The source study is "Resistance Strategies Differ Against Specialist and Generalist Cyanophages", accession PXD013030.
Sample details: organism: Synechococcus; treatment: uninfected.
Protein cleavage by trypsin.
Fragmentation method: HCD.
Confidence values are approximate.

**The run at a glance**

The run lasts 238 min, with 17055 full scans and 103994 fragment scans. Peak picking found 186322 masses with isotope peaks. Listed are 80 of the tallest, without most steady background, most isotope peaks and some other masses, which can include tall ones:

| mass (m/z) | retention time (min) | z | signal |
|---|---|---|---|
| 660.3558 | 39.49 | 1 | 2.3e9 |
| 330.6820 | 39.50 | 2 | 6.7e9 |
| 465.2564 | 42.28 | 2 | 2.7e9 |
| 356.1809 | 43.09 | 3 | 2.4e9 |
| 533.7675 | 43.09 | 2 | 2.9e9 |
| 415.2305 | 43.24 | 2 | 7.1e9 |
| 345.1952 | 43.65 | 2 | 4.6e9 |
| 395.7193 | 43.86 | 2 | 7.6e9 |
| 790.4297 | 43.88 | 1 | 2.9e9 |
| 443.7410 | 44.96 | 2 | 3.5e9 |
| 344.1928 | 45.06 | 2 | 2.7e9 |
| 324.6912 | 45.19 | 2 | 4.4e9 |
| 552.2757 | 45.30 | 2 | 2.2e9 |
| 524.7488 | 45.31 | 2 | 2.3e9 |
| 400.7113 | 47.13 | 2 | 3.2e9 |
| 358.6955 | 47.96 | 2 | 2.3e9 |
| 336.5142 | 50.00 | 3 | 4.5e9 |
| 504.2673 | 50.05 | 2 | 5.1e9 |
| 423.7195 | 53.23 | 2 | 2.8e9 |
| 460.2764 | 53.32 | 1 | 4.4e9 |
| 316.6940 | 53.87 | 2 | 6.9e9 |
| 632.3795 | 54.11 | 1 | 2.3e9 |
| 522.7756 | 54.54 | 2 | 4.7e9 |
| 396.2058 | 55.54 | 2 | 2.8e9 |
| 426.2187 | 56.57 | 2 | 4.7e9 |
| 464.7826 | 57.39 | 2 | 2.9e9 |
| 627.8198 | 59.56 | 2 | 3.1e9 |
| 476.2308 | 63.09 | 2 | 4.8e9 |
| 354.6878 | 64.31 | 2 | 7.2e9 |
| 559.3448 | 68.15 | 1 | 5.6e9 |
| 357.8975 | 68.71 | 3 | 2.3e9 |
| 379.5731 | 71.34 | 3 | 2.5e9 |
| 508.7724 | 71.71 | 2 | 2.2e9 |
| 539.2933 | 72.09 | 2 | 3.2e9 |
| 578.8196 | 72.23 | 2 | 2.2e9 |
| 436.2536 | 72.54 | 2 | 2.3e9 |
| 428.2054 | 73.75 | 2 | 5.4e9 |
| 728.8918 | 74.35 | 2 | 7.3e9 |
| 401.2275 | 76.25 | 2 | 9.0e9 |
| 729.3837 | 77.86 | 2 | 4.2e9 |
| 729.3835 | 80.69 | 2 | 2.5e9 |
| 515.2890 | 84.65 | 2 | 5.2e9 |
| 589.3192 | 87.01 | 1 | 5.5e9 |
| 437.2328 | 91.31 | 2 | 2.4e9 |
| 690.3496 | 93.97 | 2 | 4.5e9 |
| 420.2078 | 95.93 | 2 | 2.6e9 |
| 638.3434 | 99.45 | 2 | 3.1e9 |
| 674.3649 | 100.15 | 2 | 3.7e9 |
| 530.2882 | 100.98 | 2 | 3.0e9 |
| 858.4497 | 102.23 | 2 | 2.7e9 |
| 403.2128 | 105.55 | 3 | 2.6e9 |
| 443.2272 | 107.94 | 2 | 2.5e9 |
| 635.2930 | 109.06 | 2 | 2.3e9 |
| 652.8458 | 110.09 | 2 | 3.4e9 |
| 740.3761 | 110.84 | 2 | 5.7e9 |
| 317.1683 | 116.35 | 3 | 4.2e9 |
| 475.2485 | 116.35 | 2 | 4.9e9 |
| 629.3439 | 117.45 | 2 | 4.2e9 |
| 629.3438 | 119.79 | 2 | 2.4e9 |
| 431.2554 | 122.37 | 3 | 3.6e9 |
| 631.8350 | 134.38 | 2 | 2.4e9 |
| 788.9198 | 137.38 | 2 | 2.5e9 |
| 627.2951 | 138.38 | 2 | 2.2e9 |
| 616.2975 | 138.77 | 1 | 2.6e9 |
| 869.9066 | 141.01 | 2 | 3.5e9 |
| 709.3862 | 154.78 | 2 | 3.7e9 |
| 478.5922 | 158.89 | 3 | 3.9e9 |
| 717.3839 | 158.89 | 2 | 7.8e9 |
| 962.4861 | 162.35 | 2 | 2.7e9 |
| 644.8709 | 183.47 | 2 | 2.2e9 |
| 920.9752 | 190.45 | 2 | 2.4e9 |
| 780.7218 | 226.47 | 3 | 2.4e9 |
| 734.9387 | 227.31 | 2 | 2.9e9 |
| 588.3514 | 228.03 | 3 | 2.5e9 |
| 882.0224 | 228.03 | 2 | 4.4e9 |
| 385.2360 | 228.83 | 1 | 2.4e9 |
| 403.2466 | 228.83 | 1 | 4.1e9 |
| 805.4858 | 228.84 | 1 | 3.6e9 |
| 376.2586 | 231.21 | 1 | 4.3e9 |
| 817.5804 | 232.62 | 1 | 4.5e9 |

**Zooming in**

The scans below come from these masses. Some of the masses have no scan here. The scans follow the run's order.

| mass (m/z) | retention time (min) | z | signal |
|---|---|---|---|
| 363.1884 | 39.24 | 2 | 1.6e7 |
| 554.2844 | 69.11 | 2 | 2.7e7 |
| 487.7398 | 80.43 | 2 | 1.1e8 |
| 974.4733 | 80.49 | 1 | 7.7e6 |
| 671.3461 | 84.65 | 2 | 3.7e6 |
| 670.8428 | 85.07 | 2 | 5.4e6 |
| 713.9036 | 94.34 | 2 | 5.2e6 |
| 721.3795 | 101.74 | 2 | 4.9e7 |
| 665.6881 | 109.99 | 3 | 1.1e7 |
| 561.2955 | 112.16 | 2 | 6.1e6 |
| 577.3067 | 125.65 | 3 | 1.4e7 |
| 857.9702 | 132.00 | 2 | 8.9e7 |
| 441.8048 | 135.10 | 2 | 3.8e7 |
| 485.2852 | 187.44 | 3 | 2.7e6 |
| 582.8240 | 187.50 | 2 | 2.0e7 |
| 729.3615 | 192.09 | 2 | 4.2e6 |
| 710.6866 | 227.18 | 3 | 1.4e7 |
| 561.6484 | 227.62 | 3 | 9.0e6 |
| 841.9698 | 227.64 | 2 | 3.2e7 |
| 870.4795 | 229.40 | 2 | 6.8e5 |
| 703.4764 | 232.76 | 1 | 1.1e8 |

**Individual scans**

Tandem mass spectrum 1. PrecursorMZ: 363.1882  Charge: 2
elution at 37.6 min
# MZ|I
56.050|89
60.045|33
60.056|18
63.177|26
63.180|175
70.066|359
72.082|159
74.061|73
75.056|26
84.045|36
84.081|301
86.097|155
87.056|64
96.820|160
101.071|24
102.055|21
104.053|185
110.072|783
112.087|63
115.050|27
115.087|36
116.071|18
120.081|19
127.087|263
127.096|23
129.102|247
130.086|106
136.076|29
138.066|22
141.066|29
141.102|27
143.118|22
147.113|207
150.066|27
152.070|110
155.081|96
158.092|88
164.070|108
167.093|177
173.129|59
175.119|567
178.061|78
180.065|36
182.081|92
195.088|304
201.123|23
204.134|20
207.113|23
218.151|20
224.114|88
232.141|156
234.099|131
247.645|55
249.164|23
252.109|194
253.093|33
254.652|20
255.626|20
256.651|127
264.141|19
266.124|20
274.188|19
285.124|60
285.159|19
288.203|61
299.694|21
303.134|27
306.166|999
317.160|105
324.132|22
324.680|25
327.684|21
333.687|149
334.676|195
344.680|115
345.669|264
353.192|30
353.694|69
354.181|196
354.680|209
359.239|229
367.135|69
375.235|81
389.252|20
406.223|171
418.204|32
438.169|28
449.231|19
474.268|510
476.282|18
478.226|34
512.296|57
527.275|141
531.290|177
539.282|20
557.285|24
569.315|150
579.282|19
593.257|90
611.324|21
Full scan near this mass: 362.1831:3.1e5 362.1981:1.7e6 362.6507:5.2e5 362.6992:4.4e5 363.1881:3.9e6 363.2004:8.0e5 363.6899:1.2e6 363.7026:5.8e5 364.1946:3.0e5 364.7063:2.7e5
Peak identities:
  175.119 y1 +R
  288.203 y2 +L
  359.239 y3 +A
  474.268 y4 +D
  611.324 y5 +H
  306.166 y5^2
  334.676 y6^2 +G
  115.050 b2 +GG
  252.109 b3 +H
  367.135 b4 +D
  438.169 b5 +A
  158.092 y1-17
  234.099 b3-18
  87.056 a2
  224.114 a3
  354.181 p-18^2
  167.093 int GH-28
  195.088 int GH
  253.093 int HD
  324.132 int HDA
  86.097 L/I immonium
  110.072 H immonium
  112.087 R-17 immonium
Candidates, best first:
- GGHDALR | 99%

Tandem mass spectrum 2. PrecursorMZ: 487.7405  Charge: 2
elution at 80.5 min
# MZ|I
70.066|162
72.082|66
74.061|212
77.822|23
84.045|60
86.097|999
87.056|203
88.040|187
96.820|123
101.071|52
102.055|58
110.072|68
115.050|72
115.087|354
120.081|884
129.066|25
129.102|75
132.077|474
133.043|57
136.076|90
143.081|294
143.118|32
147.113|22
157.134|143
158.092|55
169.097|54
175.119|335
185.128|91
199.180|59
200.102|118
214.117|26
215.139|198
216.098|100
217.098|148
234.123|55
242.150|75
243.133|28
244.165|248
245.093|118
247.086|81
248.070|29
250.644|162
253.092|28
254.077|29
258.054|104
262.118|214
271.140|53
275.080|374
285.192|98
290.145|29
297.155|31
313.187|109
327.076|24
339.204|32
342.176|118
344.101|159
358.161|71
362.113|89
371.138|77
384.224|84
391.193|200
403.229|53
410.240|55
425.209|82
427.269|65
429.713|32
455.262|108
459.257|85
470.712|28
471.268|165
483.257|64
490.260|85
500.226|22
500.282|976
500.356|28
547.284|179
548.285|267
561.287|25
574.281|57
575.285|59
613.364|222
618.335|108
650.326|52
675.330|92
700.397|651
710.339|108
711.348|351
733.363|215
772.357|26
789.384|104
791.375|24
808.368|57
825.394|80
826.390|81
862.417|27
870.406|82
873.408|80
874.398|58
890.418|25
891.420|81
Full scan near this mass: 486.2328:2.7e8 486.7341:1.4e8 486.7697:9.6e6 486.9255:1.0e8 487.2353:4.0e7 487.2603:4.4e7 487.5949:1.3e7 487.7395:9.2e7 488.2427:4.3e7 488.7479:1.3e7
Peak identities:
  175.119 y1 +R
  290.145 y2 +D
  403.229 y3 +L
  500.282 y4 +P
  250.644 y4^2
  613.364 y5 +L
  700.397 y6 +S
  275.080 b2 +NC[+57.0215]
  362.113 b3 +S
  158.092 y1-17
  483.257 y4-17
  258.054 b2-17
  344.101 b3-18
  87.056 a1
  247.086 a2
  70.066 P immonium
  86.097 L/I immonium
  88.040 D immonium
  133.043 C(cam) immonium
Candidates, best first:
- NC[+57.0215]SLPLDR | 99%

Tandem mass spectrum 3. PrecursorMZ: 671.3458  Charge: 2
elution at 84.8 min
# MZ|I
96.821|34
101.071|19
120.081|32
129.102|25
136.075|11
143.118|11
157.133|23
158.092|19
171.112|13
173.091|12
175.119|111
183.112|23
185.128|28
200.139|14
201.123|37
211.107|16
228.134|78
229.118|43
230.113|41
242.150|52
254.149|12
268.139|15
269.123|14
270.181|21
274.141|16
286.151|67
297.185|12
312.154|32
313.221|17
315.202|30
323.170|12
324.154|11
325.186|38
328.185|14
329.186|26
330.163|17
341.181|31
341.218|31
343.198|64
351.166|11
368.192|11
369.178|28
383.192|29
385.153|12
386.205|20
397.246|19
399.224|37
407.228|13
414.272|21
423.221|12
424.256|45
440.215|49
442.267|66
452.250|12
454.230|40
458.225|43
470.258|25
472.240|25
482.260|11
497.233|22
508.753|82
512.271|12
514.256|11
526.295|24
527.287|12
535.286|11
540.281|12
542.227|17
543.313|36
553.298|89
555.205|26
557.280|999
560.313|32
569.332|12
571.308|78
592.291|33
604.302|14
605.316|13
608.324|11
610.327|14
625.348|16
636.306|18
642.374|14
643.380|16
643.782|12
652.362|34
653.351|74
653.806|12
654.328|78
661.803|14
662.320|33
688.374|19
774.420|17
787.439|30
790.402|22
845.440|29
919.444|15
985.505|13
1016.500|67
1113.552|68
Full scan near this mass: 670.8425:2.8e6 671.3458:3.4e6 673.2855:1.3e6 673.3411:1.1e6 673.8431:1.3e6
Peak identities:
  175.119 y1 +R
  790.402 y7
  919.444 y8 +E
  1016.500 y9 +P
  508.753 y9^2
  1113.552 y10 +P
  557.280 y10^2
  228.134 b2 +LN
  325.186 b3 +P
  158.092 y1-17
  286.151 y2-18
  211.107 b2-17
  200.139 a2
  183.112 int SL-18
  201.123 int SL
  324.154 int PPE
  386.205 int GQSL
  101.071 Q immonium
Candidates, best first:
- LNPPEGQSLTER as its M+1 isotope | 99%

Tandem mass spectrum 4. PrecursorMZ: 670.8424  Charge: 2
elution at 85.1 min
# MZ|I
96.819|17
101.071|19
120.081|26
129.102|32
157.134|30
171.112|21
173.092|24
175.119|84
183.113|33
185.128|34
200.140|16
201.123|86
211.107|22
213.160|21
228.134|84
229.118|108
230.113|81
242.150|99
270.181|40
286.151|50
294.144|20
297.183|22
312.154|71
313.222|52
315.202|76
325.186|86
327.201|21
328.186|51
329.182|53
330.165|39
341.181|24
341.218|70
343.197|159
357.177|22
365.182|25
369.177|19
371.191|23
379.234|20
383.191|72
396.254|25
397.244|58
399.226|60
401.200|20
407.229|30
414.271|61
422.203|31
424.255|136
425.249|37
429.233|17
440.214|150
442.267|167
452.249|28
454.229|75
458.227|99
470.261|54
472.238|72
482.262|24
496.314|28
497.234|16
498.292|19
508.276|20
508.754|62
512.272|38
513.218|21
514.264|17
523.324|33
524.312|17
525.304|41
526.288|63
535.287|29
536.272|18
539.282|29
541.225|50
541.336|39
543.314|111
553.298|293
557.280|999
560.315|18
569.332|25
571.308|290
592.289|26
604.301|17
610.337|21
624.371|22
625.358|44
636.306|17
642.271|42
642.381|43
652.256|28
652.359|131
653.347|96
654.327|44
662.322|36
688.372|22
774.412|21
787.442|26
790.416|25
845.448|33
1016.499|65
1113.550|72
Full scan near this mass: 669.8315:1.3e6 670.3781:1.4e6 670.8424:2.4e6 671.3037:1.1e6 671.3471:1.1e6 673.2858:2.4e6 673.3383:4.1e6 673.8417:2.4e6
Peak identities:
  175.119 y1 +R
  1016.499 y9
  508.754 y9^2
  1113.550 y10 +P
  557.280 y10^2
  228.134 b2 +LN
  325.186 b3 +P
  286.151 y2-18
  211.107 b2-17
  200.140 a2
  329.182 int QSL
  101.071 Q immonium
Candidates, best first:
- LNPPEGQSLTER | 25%
- none of these | 75%

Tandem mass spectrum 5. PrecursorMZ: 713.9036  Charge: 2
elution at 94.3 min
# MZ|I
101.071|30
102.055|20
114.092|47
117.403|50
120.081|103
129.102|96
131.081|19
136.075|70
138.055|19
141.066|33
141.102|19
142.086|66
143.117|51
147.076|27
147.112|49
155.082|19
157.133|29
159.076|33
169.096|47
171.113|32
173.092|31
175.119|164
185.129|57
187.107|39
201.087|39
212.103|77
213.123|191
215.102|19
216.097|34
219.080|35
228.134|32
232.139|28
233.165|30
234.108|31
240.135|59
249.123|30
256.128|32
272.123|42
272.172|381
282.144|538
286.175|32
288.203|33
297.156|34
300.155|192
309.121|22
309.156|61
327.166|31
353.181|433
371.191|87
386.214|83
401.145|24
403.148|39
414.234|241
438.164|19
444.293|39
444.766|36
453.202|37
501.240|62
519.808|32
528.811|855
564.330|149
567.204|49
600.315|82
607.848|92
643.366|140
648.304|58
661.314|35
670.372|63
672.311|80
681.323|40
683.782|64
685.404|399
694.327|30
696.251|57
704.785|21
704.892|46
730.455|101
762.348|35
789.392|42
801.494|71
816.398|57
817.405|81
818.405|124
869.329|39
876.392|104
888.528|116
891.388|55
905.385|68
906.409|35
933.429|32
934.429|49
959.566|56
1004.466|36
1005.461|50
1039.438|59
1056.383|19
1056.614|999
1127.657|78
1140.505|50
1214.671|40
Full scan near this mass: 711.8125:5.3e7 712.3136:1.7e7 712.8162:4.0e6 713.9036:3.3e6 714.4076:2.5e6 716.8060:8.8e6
Peak identities:
  175.119 y1 +R
  288.203 y2 +I
  444.293 y4 +GV
  730.455 y7 +GTK
  801.494 y8 +A
  888.528 y9 +S
  444.766 y9^2
  959.566 y10 +A
  1056.614 y11 +P
  528.811 y11^2
  1127.657 y12 +A
  564.330 y12^2
  607.848 y13^2 +S
  643.366 y14^2 +A
  142.086 b1 +[+42.0106]-V
  213.123 b2 +A
  300.155 b3 +S
  371.191 b4 +A
  519.808 y11-18^2
  282.144 b3-18
  353.181 b4-18
  114.092 a1
  185.129 a2
  704.892 p-18^2
  131.081 int AS-28
  141.066 int AS-18
  141.102 int AP-28
  159.076 int AS
  169.096 int AP
  216.097 int SAG
  240.135 int APA
  256.128 int SAP
  327.166 int ASAP
Candidates, best first:
- [+42.0106]-VASAPASAGTKGVIR | 99%

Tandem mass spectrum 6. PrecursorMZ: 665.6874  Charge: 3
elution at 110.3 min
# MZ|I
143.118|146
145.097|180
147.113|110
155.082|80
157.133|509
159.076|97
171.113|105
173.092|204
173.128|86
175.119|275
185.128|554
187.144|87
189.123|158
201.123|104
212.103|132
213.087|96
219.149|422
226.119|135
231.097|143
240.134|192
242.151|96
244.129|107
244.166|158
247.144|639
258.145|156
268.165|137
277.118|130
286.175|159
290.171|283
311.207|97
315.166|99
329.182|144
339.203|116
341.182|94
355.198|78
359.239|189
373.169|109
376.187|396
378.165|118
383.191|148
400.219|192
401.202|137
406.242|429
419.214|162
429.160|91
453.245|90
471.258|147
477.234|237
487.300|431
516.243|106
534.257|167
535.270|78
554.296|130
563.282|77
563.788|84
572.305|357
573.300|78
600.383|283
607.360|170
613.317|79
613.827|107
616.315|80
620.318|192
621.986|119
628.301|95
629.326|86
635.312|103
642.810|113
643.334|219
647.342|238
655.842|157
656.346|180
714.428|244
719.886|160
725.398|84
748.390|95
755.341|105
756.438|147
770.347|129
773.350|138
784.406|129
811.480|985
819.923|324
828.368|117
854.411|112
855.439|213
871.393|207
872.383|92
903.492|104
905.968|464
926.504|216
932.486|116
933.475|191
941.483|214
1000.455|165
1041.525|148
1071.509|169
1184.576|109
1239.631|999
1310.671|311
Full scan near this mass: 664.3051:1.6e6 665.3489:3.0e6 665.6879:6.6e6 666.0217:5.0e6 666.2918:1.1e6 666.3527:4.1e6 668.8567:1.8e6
Peak identities:
  175.119 y1 +R
  359.239 y3 +AL
  487.300 y4 +Q
  600.383 y5 +I
  714.428 y6 +N
  811.480 y7 +P
  406.242 y7^2
  926.504 y8 +D
  1041.525 y9 +D
  1239.631 y11 +PT
  620.318 y11^2
  1310.671 y12 +A
  655.842 y12^2
  719.886 y13^2 +K
  784.406 y14^2 +E
  819.923 y15^2 +A
  855.439 y16^2 +A
  905.968 y17^2 +T
  941.483 y18^2 +A
  185.128 b2 +IA
  286.175 b3 +T
  1184.576 b12
  563.282 y10-17^2
  932.486 y18-18^2
  268.165 b3-18
  339.203 b4-18
  157.133 a2
  145.097 int AT-28
  155.082 int AT-18
  173.092 int AT
  212.103 int PN
  213.087 int DP
  226.119 int ATA-18
  240.134 int EK-18
  242.151 int IQ
  244.129 int ATA
  258.145 int EK
  315.166 int ATAA
  329.182 int AEK
  373.169 int TAAE
  400.219 int AAEK
  429.160 int PTDD
  453.245 int PNIQ
  563.788 y10-17^2 13C
  656.346 y12^2 13C
Candidates, best first:
- IATAAEKAPTDDPNIQALR | 99%

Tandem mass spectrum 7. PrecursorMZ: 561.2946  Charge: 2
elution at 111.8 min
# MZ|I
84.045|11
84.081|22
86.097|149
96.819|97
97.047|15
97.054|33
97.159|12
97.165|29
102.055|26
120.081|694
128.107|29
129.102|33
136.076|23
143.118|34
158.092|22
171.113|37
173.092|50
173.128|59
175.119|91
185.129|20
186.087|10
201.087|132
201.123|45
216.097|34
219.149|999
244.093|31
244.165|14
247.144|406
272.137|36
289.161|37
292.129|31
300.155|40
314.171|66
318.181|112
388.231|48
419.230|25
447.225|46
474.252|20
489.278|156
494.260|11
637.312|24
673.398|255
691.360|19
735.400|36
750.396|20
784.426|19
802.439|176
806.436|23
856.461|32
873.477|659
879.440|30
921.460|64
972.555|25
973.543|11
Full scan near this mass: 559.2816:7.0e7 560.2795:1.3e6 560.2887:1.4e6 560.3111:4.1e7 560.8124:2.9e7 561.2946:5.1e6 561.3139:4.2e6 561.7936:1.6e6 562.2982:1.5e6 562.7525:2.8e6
Peak identities:
  494.260 y4
  735.400 y7 +GAL
  806.436 y8 +A
  921.460 y9 +D
  201.123 b2 +VT
  129.102 y1-18
  173.128 a2
  244.093 int DAG
  84.045 E-18 immonium
  84.081 K-17 immonium
  86.097 L/I immonium
  102.055 E immonium
  120.081 F immonium
Candidates, best first:
- VTDAGALFAEK | 90%
Probable co-eluting peptide: FVAELATVNR [z=2] - y1 175.119, b2 247.144, y2 289.161, b3 318.181, y3 388.231, b4 447.225, y4 489.278, y6 673.398, y7 802.439, y8 873.477

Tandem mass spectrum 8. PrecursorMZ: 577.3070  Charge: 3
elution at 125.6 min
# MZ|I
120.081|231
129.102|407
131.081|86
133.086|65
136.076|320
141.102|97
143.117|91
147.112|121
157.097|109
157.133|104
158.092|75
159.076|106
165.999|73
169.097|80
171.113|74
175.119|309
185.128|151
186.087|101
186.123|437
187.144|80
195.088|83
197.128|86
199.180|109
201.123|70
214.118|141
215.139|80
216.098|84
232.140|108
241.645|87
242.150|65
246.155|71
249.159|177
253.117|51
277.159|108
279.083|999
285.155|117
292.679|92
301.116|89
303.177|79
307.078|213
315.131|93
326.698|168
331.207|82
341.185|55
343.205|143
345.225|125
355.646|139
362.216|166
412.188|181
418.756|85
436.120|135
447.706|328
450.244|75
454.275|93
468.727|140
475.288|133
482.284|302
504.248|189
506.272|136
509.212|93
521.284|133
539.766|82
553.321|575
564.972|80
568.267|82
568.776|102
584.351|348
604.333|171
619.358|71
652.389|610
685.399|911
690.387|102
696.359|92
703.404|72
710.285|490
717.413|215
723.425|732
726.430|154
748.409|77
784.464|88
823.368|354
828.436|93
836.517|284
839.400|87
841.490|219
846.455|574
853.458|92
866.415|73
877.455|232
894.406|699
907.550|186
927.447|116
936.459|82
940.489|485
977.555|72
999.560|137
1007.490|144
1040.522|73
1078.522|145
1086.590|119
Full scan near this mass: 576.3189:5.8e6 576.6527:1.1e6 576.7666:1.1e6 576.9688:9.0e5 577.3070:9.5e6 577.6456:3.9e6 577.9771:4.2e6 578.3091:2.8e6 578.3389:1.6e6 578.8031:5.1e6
Peak identities:
  175.119 y1 +R
  246.155 y2 +A
  345.225 y3 +V
  482.284 y4 +H
  241.645 y4^2
  553.321 y5 +A
  652.389 y6 +V
  326.698 y6^2
  723.425 y7 +A
  362.216 y7^2
  836.517 y8 +L
  418.756 y8^2
  907.550 y9 +A
  454.275 y9^2
  195.088 b2 +HG
  509.212 b5 +DQA
  710.285 b8 +SGG
  355.646 b8^2
  823.368 b9 +L
  412.188 b9^2
  894.406 b10 +A
  447.706 b10^2
  1007.490 b11 +L
  504.248 b11^2
  1078.522 b12 +A
  539.766 b12^2
  158.092 y1-17
  866.415 a10
  216.098 int ASG
  242.150 int GLA
  301.116 int GDQ
  315.131 int DQA
Candidates, best first:
- HGDQASGGLALAVAHVAR | 99%

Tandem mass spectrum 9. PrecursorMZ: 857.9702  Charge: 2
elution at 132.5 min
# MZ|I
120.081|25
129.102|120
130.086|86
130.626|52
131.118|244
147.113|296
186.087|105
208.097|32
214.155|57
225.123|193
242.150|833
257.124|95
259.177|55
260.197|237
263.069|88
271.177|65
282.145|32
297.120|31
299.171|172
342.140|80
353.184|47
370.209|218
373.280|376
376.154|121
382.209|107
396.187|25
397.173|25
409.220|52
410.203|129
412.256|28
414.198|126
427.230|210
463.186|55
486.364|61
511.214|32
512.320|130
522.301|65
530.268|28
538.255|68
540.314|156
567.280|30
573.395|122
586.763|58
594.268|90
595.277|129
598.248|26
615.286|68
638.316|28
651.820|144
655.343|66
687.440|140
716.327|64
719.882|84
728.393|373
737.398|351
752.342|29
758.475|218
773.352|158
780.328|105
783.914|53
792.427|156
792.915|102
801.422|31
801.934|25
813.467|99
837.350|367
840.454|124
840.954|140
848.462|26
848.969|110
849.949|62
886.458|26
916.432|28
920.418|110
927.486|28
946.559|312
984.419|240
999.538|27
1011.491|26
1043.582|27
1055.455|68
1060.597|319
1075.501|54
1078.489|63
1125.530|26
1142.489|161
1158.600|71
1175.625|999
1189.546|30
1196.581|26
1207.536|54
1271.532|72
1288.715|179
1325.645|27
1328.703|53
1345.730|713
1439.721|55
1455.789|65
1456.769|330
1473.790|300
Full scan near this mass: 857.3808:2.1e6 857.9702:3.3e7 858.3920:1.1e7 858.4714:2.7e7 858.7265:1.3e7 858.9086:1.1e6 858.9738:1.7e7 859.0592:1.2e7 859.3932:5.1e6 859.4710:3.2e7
Peak identities:
  147.113 y1 +K
  260.197 y2 +I
  373.280 y3 +L
  486.364 y4 +I
  573.395 y5 +S
  687.440 y6 +N
  758.475 y7 +A
  946.559 y9 +ST
  1060.597 y10 +N
  1175.625 y11 +D
  1288.715 y12 +I
  1345.730 y13 +G
  1473.790 y14 +Q
  737.398 y14^2
  801.422 y15^2 +Q
  242.150 b2 +LQ
  370.209 b3 +Q
  427.230 b4 +G
  540.314 b5 +I
  655.343 b6 +D
  129.102 y1-18
  130.086 y1-17
  1158.600 y11-17
  1328.703 y13-17
  1455.789 y14-18
  1456.769 y14-17
  728.393 y14-18^2
  792.427 y15-18^2
  792.915 y15-17^2
  225.123 b2-17
  353.184 b3-17
  409.220 b4-18
  410.203 b4-17
  522.301 b5-18
  638.316 b6-17
  214.155 a2
  512.320 a5
  848.969 p-18^2
  186.087 int QG
  257.124 int QQ
  299.171 int QGI
  414.198 int QGID
Candidates, best first:
- LQQGIDNSTANSILIK | 99%

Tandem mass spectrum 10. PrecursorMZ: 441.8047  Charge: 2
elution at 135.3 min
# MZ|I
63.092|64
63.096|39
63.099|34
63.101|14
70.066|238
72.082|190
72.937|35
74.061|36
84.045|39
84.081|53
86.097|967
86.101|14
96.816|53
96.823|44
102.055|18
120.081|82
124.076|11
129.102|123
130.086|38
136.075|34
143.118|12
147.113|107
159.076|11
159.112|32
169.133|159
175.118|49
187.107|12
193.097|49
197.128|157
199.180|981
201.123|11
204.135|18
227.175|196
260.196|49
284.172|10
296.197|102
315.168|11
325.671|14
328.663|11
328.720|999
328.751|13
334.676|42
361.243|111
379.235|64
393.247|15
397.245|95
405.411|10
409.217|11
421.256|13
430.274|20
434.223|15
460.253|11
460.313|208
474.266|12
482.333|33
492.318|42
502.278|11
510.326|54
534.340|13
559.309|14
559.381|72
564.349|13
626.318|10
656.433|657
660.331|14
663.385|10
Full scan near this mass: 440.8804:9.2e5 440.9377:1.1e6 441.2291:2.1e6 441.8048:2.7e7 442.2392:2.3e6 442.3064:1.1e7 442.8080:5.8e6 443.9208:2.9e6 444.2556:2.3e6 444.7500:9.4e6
Peak identities:
  147.113 y1 +K
  260.196 y2 +L
  361.243 y3 +T
  460.313 y4 +V
  559.381 y5 +V
  656.433 y6 +P
  328.720 y6^2
  227.175 b2 +LI
  129.102 y1-18
  130.086 y1-17
  199.180 a2
  169.133 int PV-28
  197.128 int PV
  201.123 int VT
  296.197 int PVV
  397.245 int PVVT
  510.326 int PVVTL
  70.066 P immonium
  72.082 V immonium
  74.061 T immonium
  84.081 K-17 immonium
  86.097 L/I immonium
Candidates, best first:
- LIPVVTLK | 99%

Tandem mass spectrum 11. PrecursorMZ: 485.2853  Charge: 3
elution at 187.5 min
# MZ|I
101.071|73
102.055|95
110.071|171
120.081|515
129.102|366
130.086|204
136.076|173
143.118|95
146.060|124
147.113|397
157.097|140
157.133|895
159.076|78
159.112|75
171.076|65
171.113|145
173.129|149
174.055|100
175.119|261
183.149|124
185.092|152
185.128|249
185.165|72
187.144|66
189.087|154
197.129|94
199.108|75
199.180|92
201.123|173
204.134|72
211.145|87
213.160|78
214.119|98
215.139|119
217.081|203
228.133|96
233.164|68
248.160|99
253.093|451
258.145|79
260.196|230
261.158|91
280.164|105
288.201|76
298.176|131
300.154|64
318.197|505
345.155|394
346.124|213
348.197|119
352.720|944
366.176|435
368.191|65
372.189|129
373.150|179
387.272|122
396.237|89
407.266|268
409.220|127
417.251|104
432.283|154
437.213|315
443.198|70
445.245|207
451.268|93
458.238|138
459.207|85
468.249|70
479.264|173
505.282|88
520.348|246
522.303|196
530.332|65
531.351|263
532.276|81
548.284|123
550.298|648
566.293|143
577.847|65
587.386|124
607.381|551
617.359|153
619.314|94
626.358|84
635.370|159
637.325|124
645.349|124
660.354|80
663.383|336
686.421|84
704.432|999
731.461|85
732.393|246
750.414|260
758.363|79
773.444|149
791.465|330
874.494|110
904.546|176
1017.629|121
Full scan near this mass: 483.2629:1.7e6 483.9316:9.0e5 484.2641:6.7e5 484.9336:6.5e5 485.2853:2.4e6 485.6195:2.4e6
Peak identities:
  147.113 y1 +K
  260.196 y2 +L
  407.266 y3 +F
  204.134 y3^2
  520.348 y4 +L
  607.381 y5 +S
  704.432 y6 +P
  352.720 y6^2
  791.465 y7 +S
  396.237 y7^2
  904.546 y8 +L
  1017.629 y9 +L
  577.847 y10^2 +H
  185.128 b2 +AI
  300.154 b3 +D
  437.213 b4 +H
  550.298 b5 +L
  663.383 b6 +L
  750.414 b7 +S
  129.102 y1-18
  130.086 y1-17
  686.421 y6-18
  626.358 y11-18^2
  157.133 a2
  409.220 a4
  522.303 a5
  157.097 int SP-28
  173.129 int LS-28
  185.092 int SP
  201.123 int LS
  233.164 int LF-28
  253.093 int DH
  261.158 int LF
  280.164 int LSP-18
  298.176 int LSP
  366.176 int IDH
  445.245 int PSLF
  451.268 int HLLS
  479.264 int IDHL
  110.071 H immonium
  120.081 F immonium
Candidates, best first:
- AIDHLLSPSLFLK | 99%

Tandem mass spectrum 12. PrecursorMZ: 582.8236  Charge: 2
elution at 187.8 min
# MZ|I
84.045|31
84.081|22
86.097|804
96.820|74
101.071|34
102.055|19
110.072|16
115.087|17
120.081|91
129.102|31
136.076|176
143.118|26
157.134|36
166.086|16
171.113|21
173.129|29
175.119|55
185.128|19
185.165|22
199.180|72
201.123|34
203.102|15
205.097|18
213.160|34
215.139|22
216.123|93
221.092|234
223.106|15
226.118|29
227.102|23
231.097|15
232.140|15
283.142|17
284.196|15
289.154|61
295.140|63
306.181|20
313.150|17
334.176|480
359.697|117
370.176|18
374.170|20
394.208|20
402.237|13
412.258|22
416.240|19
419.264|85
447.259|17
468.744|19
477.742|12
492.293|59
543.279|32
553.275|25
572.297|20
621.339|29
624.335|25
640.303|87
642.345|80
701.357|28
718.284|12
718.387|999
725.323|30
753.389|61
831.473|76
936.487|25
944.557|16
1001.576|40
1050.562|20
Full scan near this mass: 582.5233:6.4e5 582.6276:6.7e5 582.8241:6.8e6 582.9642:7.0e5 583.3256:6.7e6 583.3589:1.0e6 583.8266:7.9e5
Peak identities:
  175.119 y1 +R
  232.140 y2 +G
  492.293 y4 +FI
  621.339 y5 +E
  718.387 y6 +P
  359.697 y6^2
  831.473 y7 +I
  416.240 y7^2
  944.557 y8 +L
  1001.576 y9 +G
  221.092 b2 +YG
  334.176 b3 +L
  447.259 b4 +I
  701.357 y6-17
  306.181 a3
  419.264 a4
  143.118 int GL-28
  171.113 int GL
  227.102 int PE
  284.196 int GLI
  374.170 int PEF
  84.045 E-18 immonium
  86.097 L/I immonium
  102.055 E immonium
  120.081 F immonium
  136.076 Y immonium
Candidates, best first:
- YGLIPEFIGR | 99%

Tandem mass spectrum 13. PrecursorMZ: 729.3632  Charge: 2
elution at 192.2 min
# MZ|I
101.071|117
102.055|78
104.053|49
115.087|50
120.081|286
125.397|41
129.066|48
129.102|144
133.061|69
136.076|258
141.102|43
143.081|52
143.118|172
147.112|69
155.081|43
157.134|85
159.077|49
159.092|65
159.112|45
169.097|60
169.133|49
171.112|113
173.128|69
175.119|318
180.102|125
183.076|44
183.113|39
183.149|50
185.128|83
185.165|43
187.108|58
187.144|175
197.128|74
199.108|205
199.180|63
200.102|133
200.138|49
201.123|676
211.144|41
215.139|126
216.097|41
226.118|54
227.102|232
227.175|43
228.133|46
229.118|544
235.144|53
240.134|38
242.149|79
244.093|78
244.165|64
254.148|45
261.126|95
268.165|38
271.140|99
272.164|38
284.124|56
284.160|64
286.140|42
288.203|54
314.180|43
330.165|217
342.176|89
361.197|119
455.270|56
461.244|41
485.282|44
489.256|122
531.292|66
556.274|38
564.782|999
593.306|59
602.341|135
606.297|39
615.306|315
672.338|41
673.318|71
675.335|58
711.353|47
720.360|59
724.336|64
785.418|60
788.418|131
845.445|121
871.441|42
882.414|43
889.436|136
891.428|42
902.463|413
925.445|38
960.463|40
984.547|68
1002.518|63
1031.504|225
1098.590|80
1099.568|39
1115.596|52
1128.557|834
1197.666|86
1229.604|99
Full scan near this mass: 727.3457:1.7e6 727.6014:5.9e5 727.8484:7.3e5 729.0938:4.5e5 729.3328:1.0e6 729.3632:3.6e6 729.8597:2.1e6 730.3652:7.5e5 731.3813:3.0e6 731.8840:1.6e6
Peak identities:
  175.119 y1 +R
  361.197 y2 +W
  489.256 y3 +Q
  602.341 y4 +L
  788.418 y5 +W
  845.445 y6 +G
  902.463 y7 +G
  1031.504 y8 +E
  1128.557 y9 +P
  564.782 y9^2
  1229.604 y10 +T
  615.306 y10^2
  229.118 b2 +DI
  330.165 b3 +T
  556.274 y9-17^2
  606.297 y10-18^2
  201.123 a2
  720.360 p-18^2
  171.112 int TP-28
  187.144 int IT-28
  197.128 int IT-18
  199.108 int TP
  215.139 int IT
  227.102 int PE
  242.149 int LQ
  244.093 int EGG
  284.124 int PEG
  101.071 Q immonium
  102.055 E immonium
  159.092 W immonium
Candidates, best first:
- DITPEGGWLQWR | 99%

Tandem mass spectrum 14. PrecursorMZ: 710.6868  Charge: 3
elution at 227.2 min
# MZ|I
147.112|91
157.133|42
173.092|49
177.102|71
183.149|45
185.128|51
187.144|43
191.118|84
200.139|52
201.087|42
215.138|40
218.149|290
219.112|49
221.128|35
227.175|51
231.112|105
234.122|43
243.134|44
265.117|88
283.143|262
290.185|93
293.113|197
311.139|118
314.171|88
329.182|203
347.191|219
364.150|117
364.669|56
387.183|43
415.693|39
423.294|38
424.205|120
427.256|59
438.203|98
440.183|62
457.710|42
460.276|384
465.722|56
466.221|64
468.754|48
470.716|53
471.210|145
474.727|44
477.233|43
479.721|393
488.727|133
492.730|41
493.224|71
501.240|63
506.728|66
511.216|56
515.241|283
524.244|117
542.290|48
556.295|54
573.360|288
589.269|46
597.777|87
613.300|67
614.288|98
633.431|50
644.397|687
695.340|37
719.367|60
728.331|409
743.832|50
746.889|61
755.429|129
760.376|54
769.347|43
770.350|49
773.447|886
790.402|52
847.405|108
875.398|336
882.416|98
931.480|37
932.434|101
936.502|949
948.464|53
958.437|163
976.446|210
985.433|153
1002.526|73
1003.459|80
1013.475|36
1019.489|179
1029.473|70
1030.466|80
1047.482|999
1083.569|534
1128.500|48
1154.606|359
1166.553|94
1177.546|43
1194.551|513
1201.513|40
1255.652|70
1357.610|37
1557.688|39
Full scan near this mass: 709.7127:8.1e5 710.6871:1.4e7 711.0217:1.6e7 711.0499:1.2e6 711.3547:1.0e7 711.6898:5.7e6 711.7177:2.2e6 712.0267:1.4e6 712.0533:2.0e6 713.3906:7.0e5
Peak identities:
  147.112 y1 +K
  218.149 y2 +A
  347.191 y3 +E
  460.276 y4 +L
  573.360 y5 +L
  644.397 y6 +A
  936.502 y8 +YE
  468.754 y8^2
  1083.569 y9 +F
  542.290 y9^2
  1154.606 y10 +A
  1255.652 y11 +T
  614.288 b6
  728.331 b7 +N
  364.669 b7^2
  875.398 b8 +F
  438.203 b8^2
  976.446 b9 +T
  488.727 b9^2
  1047.482 b10 +A
  524.244 b10^2
  1194.551 b11 +F
  597.777 b11^2
  1357.610 b12 +Y
  743.832 b13^2 +E
  1557.688 b14 +A
  200.139 y2-18
  329.182 y3-18
  755.429 y7-18
  958.437 b9-18
  479.721 b9-18^2
  1029.473 b10-18
  1030.466 b10-17
  515.241 b10-18^2
  589.269 b11-17^2
  770.350 b14-18^2
  847.405 a8
  1019.489 a10
  1166.553 a11
  157.133 int AL-28
  173.092 int TA
  185.128 int AL
  191.118 int AF-28
  201.087 int EA
  215.138 int LE-28
  219.112 int AF
  227.175 int LL
  243.134 int LE
  265.117 int YE-28
  283.143 int FY-28
  293.113 int YE
  311.139 int FY
  314.171 int EAL
  364.150 int YEA
  427.256 int EALL
  440.183 int FYE
  477.233 int YEAL
  511.216 int AFYE
Candidates, best first:
- DGGDRLNFTAFYEALLEAK | 99%

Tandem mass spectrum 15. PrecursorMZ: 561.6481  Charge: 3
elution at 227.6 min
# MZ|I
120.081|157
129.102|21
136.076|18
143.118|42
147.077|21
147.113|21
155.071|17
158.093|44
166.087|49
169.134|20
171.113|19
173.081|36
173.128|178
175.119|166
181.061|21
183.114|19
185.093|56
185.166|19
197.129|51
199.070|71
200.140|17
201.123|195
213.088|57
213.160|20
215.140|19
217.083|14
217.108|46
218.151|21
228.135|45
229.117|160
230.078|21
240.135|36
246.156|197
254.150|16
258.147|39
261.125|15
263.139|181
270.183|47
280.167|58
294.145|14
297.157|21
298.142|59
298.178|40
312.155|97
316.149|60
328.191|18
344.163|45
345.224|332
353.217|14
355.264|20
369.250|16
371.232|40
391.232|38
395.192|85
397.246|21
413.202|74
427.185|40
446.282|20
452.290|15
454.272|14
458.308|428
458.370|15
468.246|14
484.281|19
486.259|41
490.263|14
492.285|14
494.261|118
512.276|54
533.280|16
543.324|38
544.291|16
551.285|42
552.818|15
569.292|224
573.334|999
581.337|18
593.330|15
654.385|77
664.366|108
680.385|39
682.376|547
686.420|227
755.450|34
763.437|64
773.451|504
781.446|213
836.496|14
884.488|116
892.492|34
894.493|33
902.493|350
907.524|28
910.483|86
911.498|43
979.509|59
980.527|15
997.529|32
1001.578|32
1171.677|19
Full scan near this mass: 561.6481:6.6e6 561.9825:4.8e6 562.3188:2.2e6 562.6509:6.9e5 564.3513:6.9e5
Peak identities:
  175.119 y1 +R
  246.156 y2 +A
  345.224 y3 +V
  458.308 y4 +L
  573.334 y5 +D
  686.420 y6 +L
  773.451 y7 +S
  902.493 y8 +E
  1171.677 y11 +GLV
  213.088 b2 +DP
  312.155 b3 +V
  413.202 b4 +T
  512.276 b5 +V
  569.292 b6 +G
  682.376 b7 +L
  781.446 b8 +V
  910.483 b9 +E
  158.093 y1-17
  884.488 y8-18
  294.145 b3-18
  395.192 b4-18
  494.261 b5-18
  551.285 b6-18
  664.366 b7-18
  763.437 b8-18
  979.509 b10-18
  185.093 a2
  654.385 a7
  143.118 int GL-28
  169.134 int PV-28
  171.113 int GL
  173.128 int VT-28
  183.114 int VT-18
  185.166 int LV-28
  197.129 int PV
  199.070 int ES-18
  201.123 int VT
  213.160 int LV
  217.083 int ES
  229.117 int VE
  240.135 int TVG-18
  258.147 int TVG
  270.183 int VGL
  280.167 int PVT-18
  298.178 int PVT
  316.149 int VES
  369.250 int VGLV
  397.246 int PVTV
Candidates, best first:
- DPVTVGLVESLDLVAR | 99%

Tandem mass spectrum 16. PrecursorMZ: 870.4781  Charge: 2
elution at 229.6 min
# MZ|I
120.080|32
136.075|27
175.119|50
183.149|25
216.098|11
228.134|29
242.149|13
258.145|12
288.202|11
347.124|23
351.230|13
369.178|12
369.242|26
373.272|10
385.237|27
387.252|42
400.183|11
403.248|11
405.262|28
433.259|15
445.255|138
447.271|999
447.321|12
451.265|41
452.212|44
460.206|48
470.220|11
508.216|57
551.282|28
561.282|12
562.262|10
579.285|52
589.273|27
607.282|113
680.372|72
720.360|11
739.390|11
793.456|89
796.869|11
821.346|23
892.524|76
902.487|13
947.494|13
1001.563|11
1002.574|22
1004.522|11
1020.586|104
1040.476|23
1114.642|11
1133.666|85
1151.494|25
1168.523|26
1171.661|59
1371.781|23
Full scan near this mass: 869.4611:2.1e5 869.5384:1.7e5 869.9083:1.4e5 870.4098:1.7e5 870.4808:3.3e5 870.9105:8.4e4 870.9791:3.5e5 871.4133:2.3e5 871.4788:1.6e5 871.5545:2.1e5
Peak identities:
  175.119 y1 +R
  902.487 y8
  1001.563 y9 +V
  1114.642 y10 +L
  1171.661 y11 +G
  1371.781 y13 +TV
  369.178 b3 +[+57.0215]-DPV
  470.220 b4 +T
  739.390 b7 +VGL
  452.212 b4-18
  551.282 b5-18
Candidates, best first:
- [+57.0215]-DPVTVGLVESLDLVAR | 35%
- none of these | 65%

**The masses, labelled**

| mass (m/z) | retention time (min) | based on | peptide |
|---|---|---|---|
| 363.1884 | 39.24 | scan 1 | GGHDALR |
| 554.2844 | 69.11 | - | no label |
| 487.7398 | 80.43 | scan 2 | NC[+57.0215]SLPLDR |
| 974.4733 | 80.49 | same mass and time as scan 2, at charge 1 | NC[+57.0215]SLPLDR |
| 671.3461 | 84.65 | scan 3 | LNPPEGQSLTER as its M+1 isotope |
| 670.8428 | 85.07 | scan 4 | LNPPEGQSLTER (only a guess) |
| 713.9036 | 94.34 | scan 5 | [+42.0106]-VASAPASAGTKGVIR |
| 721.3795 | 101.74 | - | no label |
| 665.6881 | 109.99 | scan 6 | IATAAEKAPTDDPNIQALR |
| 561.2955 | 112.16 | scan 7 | VTDAGALFAEK |
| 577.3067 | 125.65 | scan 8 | HGDQASGGLALAVAHVAR |
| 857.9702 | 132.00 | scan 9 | LQQGIDNSTANSILIK |
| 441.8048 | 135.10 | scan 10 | LIPVVTLK |
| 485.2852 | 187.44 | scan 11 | AIDHLLSPSLFLK |
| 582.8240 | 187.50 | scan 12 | YGLIPEFIGR |
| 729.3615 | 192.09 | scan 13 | DITPEGGWLQWR |
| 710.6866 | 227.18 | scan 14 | DGGDRLNFTAFYEALLEAK |
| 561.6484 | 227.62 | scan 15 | DPVTVGLVESLDLVAR |
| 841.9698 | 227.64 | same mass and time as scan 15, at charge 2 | DPVTVGLVESLDLVAR |
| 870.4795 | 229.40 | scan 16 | [+57.0215]-DPVTVGLVESLDLVAR (only a guess) |
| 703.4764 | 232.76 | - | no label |